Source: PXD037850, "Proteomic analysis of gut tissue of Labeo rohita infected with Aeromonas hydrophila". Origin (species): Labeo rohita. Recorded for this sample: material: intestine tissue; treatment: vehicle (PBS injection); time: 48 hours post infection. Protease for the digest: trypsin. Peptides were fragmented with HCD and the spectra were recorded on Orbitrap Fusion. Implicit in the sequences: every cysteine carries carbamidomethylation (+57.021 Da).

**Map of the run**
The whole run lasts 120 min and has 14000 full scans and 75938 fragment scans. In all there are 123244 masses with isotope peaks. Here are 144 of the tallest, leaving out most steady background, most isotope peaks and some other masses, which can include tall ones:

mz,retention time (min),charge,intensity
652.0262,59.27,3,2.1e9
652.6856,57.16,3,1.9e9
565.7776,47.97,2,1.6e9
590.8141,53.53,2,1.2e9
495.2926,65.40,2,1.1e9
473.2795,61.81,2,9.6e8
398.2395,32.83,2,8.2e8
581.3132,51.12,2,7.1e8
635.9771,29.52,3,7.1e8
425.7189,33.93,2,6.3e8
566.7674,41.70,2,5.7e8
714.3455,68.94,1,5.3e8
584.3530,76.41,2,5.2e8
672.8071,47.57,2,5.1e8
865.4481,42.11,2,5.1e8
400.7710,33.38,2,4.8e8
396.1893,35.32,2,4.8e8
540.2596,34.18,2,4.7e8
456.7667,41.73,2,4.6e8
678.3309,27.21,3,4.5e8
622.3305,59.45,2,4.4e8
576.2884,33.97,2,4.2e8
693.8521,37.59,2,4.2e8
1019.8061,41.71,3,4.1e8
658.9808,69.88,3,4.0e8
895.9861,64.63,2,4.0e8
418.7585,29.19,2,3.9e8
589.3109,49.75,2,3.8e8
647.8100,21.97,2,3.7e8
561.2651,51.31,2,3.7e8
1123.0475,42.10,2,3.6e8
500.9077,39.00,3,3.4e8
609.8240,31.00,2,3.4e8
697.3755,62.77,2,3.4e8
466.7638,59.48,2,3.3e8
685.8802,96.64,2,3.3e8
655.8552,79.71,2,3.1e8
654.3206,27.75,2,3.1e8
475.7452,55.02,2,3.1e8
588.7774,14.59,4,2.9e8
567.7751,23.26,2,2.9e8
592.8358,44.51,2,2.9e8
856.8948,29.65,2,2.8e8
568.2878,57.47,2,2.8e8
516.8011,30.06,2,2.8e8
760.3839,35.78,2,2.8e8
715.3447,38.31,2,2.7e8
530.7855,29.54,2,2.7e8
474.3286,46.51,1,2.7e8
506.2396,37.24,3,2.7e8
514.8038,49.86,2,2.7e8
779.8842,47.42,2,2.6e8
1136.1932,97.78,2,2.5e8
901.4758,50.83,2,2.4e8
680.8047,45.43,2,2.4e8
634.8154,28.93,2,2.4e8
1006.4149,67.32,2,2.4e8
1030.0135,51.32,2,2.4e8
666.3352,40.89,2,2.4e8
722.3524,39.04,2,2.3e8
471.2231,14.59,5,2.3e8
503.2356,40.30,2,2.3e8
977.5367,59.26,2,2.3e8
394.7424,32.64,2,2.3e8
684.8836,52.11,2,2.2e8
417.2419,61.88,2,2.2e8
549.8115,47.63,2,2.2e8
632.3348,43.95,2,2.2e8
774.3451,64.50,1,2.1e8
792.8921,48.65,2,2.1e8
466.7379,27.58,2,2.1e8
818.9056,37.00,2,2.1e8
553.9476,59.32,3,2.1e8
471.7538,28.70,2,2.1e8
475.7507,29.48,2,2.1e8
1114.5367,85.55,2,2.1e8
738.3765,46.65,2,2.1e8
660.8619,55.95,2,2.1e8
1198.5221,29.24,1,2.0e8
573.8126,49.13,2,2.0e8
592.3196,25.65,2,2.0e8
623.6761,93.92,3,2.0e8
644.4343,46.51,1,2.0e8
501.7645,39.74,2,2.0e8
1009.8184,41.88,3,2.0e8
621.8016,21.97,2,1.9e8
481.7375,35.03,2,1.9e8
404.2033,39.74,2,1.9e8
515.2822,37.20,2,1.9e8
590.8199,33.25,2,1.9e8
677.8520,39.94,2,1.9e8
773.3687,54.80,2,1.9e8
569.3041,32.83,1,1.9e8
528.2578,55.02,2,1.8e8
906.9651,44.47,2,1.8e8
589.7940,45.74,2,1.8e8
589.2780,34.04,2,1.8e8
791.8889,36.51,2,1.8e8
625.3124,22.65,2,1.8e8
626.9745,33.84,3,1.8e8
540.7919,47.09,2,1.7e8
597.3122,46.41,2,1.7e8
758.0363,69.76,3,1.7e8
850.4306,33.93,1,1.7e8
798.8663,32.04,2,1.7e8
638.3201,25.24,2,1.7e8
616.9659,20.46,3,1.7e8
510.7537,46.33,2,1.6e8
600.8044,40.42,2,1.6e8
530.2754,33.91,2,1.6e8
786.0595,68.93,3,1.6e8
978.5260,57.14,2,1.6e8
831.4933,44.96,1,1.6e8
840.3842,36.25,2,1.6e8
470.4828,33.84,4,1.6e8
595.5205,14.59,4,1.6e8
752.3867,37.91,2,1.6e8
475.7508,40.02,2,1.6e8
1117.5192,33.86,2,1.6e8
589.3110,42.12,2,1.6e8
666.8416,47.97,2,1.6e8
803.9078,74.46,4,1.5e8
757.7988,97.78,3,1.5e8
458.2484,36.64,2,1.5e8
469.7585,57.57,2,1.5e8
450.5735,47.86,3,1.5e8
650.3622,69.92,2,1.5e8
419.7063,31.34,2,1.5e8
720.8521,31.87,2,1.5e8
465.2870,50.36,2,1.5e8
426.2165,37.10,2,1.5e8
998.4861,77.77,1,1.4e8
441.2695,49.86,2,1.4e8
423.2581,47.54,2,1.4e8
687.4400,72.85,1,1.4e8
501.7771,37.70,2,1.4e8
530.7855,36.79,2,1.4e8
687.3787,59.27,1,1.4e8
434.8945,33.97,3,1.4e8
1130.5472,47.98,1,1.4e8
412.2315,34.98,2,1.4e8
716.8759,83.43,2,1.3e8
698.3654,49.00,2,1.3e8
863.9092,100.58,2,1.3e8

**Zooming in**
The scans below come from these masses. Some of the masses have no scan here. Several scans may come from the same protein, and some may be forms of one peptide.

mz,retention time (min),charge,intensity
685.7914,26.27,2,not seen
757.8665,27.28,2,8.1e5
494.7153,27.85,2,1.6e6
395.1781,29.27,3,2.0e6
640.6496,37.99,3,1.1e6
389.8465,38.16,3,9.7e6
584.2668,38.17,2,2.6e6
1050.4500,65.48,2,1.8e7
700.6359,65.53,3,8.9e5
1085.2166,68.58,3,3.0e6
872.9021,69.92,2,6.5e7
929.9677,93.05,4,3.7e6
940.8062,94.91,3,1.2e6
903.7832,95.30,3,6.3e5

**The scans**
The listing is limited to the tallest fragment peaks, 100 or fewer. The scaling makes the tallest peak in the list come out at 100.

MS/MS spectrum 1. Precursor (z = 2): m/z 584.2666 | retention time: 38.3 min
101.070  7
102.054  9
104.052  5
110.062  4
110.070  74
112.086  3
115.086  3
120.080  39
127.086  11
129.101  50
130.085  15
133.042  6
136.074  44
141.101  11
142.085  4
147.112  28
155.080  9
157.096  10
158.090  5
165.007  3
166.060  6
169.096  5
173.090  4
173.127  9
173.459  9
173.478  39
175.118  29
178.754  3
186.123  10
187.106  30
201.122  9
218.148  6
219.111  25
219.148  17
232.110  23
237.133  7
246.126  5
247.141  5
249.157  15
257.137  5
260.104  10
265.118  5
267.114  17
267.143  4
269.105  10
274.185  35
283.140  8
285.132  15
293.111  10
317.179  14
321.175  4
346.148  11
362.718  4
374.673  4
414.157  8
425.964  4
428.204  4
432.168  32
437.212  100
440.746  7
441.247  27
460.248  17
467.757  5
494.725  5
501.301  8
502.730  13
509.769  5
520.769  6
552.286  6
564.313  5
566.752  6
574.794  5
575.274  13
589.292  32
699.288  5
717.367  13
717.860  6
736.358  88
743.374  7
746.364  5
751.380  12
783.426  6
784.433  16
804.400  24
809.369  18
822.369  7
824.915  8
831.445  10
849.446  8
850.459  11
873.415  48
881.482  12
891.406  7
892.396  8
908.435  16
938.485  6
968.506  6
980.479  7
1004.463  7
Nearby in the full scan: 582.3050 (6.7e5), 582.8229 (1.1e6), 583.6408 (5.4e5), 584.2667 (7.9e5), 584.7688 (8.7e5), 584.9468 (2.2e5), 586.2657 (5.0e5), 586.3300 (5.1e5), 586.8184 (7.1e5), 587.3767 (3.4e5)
Shortlist:
  YMHFEGEVR (confidence 0.99)
From: Galectin (H4Q32_010171, A0ABQ8MU38)
Peak assignments: y1 (175.118) | y2 (274.185) | y4 (460.248) | y5 (589.292) | y6 (736.358) | y7 (873.415) | y7²⁺ (437.212) | y8 (1004.463) | y8²⁺ (502.730) | b3 (432.168) | y1-NH3 (158.090) | y7-H2O²⁺ (428.204) | b3-H2O (414.157) | a2 (267.114) | int HF-CO (257.137) | int MH (269.105) | int HF (285.132) | imm. E (102.054) | imm. M (104.052) | imm. H (110.070) | imm. R-NH3 (112.086) | imm. F (120.080) | imm. Y (136.074)

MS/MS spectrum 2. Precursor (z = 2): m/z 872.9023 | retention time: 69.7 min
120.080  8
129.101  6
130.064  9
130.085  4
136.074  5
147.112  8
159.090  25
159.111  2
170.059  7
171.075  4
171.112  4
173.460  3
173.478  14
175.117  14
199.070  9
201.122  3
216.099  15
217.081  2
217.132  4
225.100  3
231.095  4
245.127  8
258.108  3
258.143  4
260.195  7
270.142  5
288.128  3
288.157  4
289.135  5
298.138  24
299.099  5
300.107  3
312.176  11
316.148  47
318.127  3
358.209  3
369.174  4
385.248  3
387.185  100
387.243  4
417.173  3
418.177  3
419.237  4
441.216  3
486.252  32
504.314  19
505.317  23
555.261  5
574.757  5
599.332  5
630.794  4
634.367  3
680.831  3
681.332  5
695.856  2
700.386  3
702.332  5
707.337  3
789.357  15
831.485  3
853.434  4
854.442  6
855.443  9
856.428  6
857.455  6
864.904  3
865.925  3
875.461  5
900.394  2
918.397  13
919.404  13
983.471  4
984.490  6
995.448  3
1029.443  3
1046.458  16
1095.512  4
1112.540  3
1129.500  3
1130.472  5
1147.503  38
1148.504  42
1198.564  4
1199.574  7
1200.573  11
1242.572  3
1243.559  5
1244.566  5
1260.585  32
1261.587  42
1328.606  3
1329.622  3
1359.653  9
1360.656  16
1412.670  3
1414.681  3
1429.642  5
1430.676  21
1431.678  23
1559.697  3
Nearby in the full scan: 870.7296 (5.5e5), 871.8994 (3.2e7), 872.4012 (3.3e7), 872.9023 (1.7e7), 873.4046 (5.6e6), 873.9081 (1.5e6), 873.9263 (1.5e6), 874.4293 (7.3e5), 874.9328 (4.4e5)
Shortlist: no confident match

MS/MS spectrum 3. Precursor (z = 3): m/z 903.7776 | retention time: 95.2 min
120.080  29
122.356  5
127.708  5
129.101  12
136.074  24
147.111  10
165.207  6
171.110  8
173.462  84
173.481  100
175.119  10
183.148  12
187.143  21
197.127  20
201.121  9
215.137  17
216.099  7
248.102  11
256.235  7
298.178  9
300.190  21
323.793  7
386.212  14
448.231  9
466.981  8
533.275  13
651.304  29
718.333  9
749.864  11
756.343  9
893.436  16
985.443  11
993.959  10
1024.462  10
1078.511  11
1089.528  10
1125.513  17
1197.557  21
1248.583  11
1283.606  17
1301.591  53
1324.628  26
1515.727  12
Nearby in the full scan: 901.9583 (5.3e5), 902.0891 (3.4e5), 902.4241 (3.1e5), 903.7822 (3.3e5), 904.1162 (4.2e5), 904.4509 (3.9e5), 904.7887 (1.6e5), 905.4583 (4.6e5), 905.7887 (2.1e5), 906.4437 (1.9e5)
Shortlist:
  ITFTNEEFLVTLPDGSQFHFPNR (confidence 0.90)
From: Galectin (H4Q32_010171, A0ABQ8MU38)
Peak assignments: y1 (175.119) | y3 (386.212) | y4 (533.275) | y9 (1089.528) | y11 (1301.591) | y11²⁺ (651.304) | y13 (1515.727) | b2 (215.137) | y11-H2O (1283.606) | y13-NH3²⁺ (749.864) | b2-H2O (197.127) | b9-NH3 (1078.511) | a2 (187.143) | imm. F (120.080)

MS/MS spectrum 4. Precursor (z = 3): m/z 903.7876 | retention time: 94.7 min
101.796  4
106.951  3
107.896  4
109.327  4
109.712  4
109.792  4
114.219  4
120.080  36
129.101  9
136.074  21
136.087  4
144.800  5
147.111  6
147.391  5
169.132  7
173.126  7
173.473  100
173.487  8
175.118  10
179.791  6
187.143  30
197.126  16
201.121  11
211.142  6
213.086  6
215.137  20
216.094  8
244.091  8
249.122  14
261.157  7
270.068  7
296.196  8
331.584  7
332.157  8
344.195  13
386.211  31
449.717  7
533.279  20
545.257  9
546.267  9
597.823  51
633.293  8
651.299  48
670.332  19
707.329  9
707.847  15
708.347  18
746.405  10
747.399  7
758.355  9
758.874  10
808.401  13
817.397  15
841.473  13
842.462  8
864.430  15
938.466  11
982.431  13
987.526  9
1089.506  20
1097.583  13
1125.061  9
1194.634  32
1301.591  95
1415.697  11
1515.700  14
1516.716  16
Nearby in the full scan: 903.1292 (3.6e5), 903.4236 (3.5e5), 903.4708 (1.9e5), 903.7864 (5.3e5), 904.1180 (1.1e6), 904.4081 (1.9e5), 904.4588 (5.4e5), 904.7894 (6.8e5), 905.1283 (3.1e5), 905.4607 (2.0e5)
Same precursor as scan 3 and at about the same time. Recurring here: scan 3's b2, y1, y3, y4, y9, y11, y11²⁺ and y13.
Shortlist:
  ITFTNEEFLVTLPDGSQFHFPNR (confidence 0.90)
From: Galectin (H4Q32_010171, A0ABQ8MU38)
Peak assignments: y1 (175.118) | y3 (386.211) | y4 (533.279) | y5 (670.332) | y6 (817.397) | y9 (1089.506) | y9²⁺ (545.257) | y11 (1301.591) | y11²⁺ (651.299) | y12²⁺ (707.847) | y13 (1515.700) | y13²⁺ (758.355) | y15²⁺ (864.430) | b2 (215.137) | b8 (982.431) | b2-H2O (197.126) | b3-H2O (344.195) | a2 (187.143) | int VT-CO (173.126) | int VT (201.121) | int LP (211.142) | int PD (213.086) | int TN (216.094) | int NE (244.091) | int TF (249.122) | int FL (261.157) | imm. F (120.080) | y12²⁺ iso1 (708.347) | y13 iso1 (1516.716)

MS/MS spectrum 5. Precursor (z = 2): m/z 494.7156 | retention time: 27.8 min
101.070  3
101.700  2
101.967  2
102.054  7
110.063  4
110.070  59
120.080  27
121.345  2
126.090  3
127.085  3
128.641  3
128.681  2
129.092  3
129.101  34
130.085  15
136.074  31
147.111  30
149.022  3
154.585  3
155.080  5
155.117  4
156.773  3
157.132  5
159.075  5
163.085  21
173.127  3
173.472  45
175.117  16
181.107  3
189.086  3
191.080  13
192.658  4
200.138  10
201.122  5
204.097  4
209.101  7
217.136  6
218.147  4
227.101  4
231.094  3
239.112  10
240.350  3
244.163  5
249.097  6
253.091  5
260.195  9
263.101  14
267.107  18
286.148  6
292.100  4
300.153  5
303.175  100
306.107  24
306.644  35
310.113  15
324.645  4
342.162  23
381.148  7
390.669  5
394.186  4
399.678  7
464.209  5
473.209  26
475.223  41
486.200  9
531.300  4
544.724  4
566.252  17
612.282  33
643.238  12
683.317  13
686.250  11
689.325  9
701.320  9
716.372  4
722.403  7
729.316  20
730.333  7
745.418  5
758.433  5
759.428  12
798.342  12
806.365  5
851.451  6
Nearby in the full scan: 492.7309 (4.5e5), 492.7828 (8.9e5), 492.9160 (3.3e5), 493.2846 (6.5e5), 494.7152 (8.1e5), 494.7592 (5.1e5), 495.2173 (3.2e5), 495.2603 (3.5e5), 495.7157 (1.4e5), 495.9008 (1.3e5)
Shortlist:
  [Carbamyl]-FDAHGDQR (confidence 0.85)
From: Galectin (H4Q32_010171, A0ABQ8MU38)
Peak assignments: y1 (175.117) | y2 (303.175) | y4 (475.223) | y5 (612.282) | y5²⁺ (306.644) | y6 (683.317) | y6²⁺ (342.162) | y7 (798.342) | y7²⁺ (399.678) | b1 (191.080) | b2 (306.107) | b6 (686.250) | y2-NH3 (286.148) | y7-H2O²⁺ (390.669) | a1 (163.085) | prec-NH3²⁺ (486.200) | int AH-CO (181.107) | int AH (209.101) | int HGD (310.113) | int DAHG (381.148) | imm. Q (101.070) | imm. H (110.070) | imm. F (120.080)

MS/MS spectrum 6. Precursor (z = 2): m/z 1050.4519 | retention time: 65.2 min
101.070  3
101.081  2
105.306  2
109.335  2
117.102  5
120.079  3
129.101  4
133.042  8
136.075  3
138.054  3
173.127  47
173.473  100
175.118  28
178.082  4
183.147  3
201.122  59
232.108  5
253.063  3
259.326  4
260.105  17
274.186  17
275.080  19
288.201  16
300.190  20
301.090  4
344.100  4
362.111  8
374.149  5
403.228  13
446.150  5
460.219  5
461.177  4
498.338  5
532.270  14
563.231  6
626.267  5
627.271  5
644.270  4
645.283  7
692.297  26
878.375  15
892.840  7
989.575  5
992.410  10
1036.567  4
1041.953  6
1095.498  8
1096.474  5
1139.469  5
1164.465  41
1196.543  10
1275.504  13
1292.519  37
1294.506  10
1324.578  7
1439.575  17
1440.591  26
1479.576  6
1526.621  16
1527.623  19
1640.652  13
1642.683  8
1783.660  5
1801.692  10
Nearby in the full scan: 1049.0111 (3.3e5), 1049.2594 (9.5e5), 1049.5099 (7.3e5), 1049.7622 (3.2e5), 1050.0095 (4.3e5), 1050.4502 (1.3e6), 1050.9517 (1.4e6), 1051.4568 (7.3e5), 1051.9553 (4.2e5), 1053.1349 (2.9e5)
Shortlist:
  TVVCNSFQDGNWCEEVR (confidence 0.99)
From: Galectin (H4Q32_010171, A0ABQ8MU38)
Peak assignments: y1 (175.118) | y2 (274.186) | y3 (403.228) | y4 (532.270) | y5 (692.297) | y6 (878.375) | y7 (992.410) | y9 (1164.465) | y10 (1292.519) | y11 (1439.575) | y12 (1526.621) | y13 (1640.652) | b2 (201.122) | b3 (300.190) | b4 (460.219) | y10-NH3 (1275.504) | y14-NH3 (1783.660) | b6-NH3 (644.270) | a2 (173.127) | int VC-CO (232.108) | int VC (260.105) | int CN (275.080) | int CNS-H2O (344.100) | int CNS (362.111) | int VCN (374.149) | int VCNS (461.177) | imm. Q (101.070) | imm. F (120.079) | imm. C(cam) (133.042) | y11 iso1 (1440.591) | y12 iso1 (1527.623)

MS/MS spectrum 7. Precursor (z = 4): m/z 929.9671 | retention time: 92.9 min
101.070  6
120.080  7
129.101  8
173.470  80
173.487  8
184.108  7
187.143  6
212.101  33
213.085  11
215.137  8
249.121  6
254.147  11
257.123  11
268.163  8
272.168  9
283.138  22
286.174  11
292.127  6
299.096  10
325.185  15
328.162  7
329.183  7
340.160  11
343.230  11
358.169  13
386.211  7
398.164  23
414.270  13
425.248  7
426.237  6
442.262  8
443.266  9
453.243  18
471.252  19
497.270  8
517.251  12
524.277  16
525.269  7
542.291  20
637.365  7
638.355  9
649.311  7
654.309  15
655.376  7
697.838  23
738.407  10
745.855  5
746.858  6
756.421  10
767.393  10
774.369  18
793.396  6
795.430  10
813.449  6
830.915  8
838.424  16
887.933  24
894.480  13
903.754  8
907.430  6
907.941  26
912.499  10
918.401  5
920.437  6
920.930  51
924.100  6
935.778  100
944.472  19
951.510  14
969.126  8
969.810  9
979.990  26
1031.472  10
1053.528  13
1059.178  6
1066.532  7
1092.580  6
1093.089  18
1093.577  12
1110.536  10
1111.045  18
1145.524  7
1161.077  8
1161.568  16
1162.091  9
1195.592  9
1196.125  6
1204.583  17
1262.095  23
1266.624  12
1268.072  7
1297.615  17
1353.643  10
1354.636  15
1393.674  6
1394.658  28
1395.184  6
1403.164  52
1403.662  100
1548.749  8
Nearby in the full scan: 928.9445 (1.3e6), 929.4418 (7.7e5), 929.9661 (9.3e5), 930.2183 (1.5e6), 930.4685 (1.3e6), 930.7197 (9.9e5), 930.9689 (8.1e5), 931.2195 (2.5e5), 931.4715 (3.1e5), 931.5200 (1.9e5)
Shortlist:
  AGQTLALTGVPNADSTNFAINIGHSAEDIALHMNPR (confidence 0.99)
From: Galectin (H4Q32_010171, A0ABQ8MU38)
Peak assignments: y2 (272.168) | y3 (386.211) | y4 (517.251) | y5 (654.309) | y6 (767.393) | y7 (838.424) | y8 (951.510) | y9 (1066.532) | y10 (1195.592) | y11 (1266.624) | y12 (1353.643) | y13²⁺ (745.855) | y14²⁺ (774.369) | y15²⁺ (830.915) | y16²⁺ (887.933) | y17²⁺ (944.472) | y18²⁺ (979.990) | y19²⁺ (1053.528) | y20²⁺ (1110.536) | y21²⁺ (1161.077) | y22²⁺ (1204.583) | y23²⁺ (1262.095) | y24²⁺ (1297.615) | y25²⁺ (1354.636) | y26²⁺ (1403.164) | y26³⁺ (935.778) | y30³⁺ (1059.178) | b3 (257.123) | b4 (358.169) | b5 (471.252) | b6 (542.291) | b7 (655.376) | b8 (756.421) | b9 (813.449) | b10 (912.499) | y26-NH3²⁺ (1394.658) | b4-H2O (340.160) | b5-H2O (453.243) | b6-H2O (524.277) | b6-NH3 (525.269) | b7-H2O (637.365) | b7-NH3 (638.355) | b8-H2O (738.407) | b9-H2O (795.430) | a2 (101.070) | int PN-CO (184.108) | int TL-CO (187.143) | int PN (212.101) | int TL (215.137) | int GVP (254.147) | int TLA-H2O (268.163) | int PNA (283.138) | int TLA (286.174) | int PNAD (398.164) | imm. F (120.080) | y20²⁺ iso1 (1111.045) | y26²⁺ iso1 (1403.662)

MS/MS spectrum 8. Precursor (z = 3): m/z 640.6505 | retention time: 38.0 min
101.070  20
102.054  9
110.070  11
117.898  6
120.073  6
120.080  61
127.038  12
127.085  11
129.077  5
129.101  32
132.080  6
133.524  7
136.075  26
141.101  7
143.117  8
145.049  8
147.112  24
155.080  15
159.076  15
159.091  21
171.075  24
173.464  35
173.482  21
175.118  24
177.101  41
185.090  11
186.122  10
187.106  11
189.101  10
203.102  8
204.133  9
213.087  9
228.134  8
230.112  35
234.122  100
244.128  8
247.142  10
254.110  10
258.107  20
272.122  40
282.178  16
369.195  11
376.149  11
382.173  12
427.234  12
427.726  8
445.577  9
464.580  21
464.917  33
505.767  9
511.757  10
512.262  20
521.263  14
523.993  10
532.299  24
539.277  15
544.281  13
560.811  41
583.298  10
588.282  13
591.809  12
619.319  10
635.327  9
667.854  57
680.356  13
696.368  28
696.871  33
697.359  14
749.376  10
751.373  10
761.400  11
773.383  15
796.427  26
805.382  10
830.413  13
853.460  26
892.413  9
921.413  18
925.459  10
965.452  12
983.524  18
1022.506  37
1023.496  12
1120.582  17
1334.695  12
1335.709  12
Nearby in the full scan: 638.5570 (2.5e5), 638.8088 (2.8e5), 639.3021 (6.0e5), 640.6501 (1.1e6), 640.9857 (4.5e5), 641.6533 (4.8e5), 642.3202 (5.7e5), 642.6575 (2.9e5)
Shortlist: unknown

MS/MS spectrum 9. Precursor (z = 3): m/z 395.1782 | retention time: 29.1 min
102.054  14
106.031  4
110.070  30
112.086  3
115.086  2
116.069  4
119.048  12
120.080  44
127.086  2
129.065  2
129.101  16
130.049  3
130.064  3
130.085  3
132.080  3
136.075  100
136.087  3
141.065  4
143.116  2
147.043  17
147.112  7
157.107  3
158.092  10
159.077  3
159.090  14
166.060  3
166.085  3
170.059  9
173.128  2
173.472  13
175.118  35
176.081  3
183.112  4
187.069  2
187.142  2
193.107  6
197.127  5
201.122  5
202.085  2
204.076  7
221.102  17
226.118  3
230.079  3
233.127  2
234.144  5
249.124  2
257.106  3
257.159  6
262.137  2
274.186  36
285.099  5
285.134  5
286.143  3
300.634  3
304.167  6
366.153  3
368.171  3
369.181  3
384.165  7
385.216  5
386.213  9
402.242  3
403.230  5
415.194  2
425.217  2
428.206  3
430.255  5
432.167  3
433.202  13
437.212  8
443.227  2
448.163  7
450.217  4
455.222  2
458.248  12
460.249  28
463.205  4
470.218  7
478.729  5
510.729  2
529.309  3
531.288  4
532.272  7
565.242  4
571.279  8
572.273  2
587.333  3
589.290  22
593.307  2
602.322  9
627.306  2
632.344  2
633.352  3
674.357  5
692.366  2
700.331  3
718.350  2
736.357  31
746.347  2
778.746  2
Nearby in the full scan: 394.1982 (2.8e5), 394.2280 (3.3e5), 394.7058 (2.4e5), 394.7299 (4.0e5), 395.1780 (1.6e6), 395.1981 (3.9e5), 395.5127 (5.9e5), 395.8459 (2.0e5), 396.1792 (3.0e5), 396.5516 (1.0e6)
Against scan 1, this peptide measures about 15.99 Da heavier. Shared peaks include that scan's y1, y2, y4, y5, y6 and y7²⁺. Moved by the same mass, divided by the ion's charge: that scan's b3 to 448.163, y8²⁺ to 510.729.
Shortlist:
  YM[Oxidation]HFEGEVR (confidence 0.99)
From: Galectin (H4Q32_010171, A0ABQ8MU38)
Peak assignments: y1 (175.118) | y2 (274.186) | y3 (403.230) | y4 (460.249) | y5 (589.290) | y6 (736.357) | y7²⁺ (437.212) | y8²⁺ (510.729) | b3 (448.163) | y1-H2O (157.107) | y1-NH3 (158.092) | y2-NH3 (257.159) | y3-H2O (385.216) | y4-NH3 (443.227) | y5-H2O (571.279) | y5-H2O²⁺ (286.143) | y6-H2O (718.350) | y7-H2O²⁺ (428.206) | y8-CH4SO²⁺ (478.729) | b3-CH4SO (384.165) | int EG-CO (159.077) | int EG (187.069) | int M[Oxidation]H-CO (257.106) | int M[Oxidation]H (285.099) | int HF (285.134) | int M[Oxidation]HF (432.167) | imm. E (102.054) | imm. H (110.070) | imm. R-NH3 (112.086) | imm. F (120.080) | imm. Y (136.075)

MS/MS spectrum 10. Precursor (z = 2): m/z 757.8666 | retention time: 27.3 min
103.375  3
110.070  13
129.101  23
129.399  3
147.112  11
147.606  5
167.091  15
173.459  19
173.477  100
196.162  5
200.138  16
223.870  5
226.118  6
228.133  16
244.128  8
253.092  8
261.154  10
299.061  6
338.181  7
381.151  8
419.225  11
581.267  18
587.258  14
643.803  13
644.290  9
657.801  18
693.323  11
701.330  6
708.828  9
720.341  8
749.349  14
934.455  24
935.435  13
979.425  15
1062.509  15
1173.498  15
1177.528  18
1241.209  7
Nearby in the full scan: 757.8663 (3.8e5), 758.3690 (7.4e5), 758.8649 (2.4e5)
Shortlist: no peptide assigned

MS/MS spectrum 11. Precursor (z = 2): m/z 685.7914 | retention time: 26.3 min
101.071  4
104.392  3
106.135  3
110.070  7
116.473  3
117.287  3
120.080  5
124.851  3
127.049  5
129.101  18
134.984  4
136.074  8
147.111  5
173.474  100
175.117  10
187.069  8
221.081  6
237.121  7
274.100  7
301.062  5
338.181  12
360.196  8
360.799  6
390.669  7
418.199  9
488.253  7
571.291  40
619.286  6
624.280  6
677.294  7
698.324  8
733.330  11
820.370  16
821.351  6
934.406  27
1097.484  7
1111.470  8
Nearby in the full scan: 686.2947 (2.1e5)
Shortlist:
  GDTYNSNMQANR (confidence 0.99)
From: BolA-like protein 3 (ROHU_026691, A0A498MCU0)
Peak assignments: y1 (175.117) | y3 (360.196) | y4 (488.253) | y5 (619.286) | y6 (733.330) | y7 (820.370) | y8 (934.406) | y9 (1097.484) | b3 (274.100) | imm. Q (101.071) | imm. Y (136.074)

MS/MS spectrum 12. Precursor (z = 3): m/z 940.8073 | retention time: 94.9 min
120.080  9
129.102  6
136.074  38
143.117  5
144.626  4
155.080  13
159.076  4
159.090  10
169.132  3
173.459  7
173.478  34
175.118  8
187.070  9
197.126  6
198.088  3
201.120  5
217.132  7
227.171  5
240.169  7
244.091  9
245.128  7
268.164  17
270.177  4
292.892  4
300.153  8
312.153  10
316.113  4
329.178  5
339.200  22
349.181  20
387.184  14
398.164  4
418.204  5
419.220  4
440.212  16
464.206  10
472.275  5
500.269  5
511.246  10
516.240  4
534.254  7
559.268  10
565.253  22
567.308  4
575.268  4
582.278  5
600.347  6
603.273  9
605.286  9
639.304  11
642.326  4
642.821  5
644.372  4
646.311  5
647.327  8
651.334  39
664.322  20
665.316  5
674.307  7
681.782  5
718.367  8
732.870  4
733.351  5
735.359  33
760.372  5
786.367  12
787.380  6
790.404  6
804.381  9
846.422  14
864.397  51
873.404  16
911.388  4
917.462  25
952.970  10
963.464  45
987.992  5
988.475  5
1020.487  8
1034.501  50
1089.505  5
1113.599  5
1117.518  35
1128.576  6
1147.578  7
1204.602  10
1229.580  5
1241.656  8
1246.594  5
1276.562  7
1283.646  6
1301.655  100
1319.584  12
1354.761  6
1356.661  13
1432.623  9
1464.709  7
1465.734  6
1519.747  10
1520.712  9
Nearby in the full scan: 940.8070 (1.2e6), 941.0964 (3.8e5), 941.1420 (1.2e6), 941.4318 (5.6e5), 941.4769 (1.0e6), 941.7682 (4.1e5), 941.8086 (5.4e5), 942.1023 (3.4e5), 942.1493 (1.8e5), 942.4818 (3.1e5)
Shortlist:
  ISGELFAQAPVDQYPGLAVEAVTDSSR (confidence 0.99)
From: Adaptin ear-binding coat-associated 2 (ROHU_008109, A0A498MDM9)
Peak assignments: y1 (175.118) | y3 (349.181) | y4 (464.206) | y5 (565.253) | y6 (664.322) | y7 (735.359) | y8 (864.397) | y9 (963.464) | y10 (1034.501) | y11 (1147.578) | y12 (1204.602) | y13 (1301.655) | y13²⁺ (651.334) | y14 (1464.709) | y14²⁺ (732.870) | y19²⁺ (987.992) | b2 (201.120) | b4 (387.184) | b5 (500.269) | b6 (647.327) | b7 (718.367) | b8 (846.422) | b9 (917.462) | b11 (1113.599) | b13 (1356.661) | b14 (1519.747) | y2-NH3 (245.128) | y6-H2O (646.311) | y13-H2O (1283.646) | y13-H2O²⁺ (642.326) | y13-NH3²⁺ (642.821) | a5 (472.275) | int PG (155.080) | int GE-CO (159.076) | int PV-CO (169.132) | int GE (187.070) | int PV (197.126) | int DQ (244.091) | int APV (268.164) | int GEL (300.153) | int PVD (312.153) | int PGLA (339.200) | int FAQA (418.204) | int PVDQ (440.212) | int PGLAVE (567.308) | int PVDQY (603.273) | imm. F (120.080) | imm. Y (136.074)

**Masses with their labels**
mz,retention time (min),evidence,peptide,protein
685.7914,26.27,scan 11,GDTYNSNMQANR,BolA-like protein 3 (A0A498MCU0)
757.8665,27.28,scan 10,unlabelled,-
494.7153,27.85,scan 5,[Carbamyl]-FDAHGDQR,Galectin (A0ABQ8MU38)
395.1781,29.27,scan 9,YM[Oxidation]HFEGEVR,Galectin (A0ABQ8MU38)
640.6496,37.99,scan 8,unlabelled,-
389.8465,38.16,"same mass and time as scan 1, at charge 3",YMHFEGEVR,Galectin (A0ABQ8MU38)
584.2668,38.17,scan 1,YMHFEGEVR,Galectin (A0ABQ8MU38)
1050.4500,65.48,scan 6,TVVCNSFQDGNWCEEVR,Galectin (A0ABQ8MU38)
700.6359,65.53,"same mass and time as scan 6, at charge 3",TVVCNSFQDGNWCEEVR,Galectin (A0ABQ8MU38)
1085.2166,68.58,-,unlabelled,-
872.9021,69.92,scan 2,unlabelled,-
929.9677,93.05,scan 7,AGQTLALTGVPNADSTNFAINIGHSAEDIALHMNPR,Galectin (A0ABQ8MU38)
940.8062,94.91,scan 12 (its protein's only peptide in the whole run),ISGELFAQAPVDQYPGLAVEAVTDSSR,Adaptin ear-binding coat-associated 2 (A0A498MDM9) (rests on one peptide)
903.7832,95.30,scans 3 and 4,ITFTNEEFLVTLPDGSQFHFPNR,Galectin (A0ABQ8MU38)

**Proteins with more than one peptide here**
- Scans 1, 3, 4, 5, 6, 7 and 9: 5 peptides of Galectin (H4Q32_010171, A0ABQ8MU38). These scans cover residues 5-65, 84-106 and 153-161 of its 177 residues.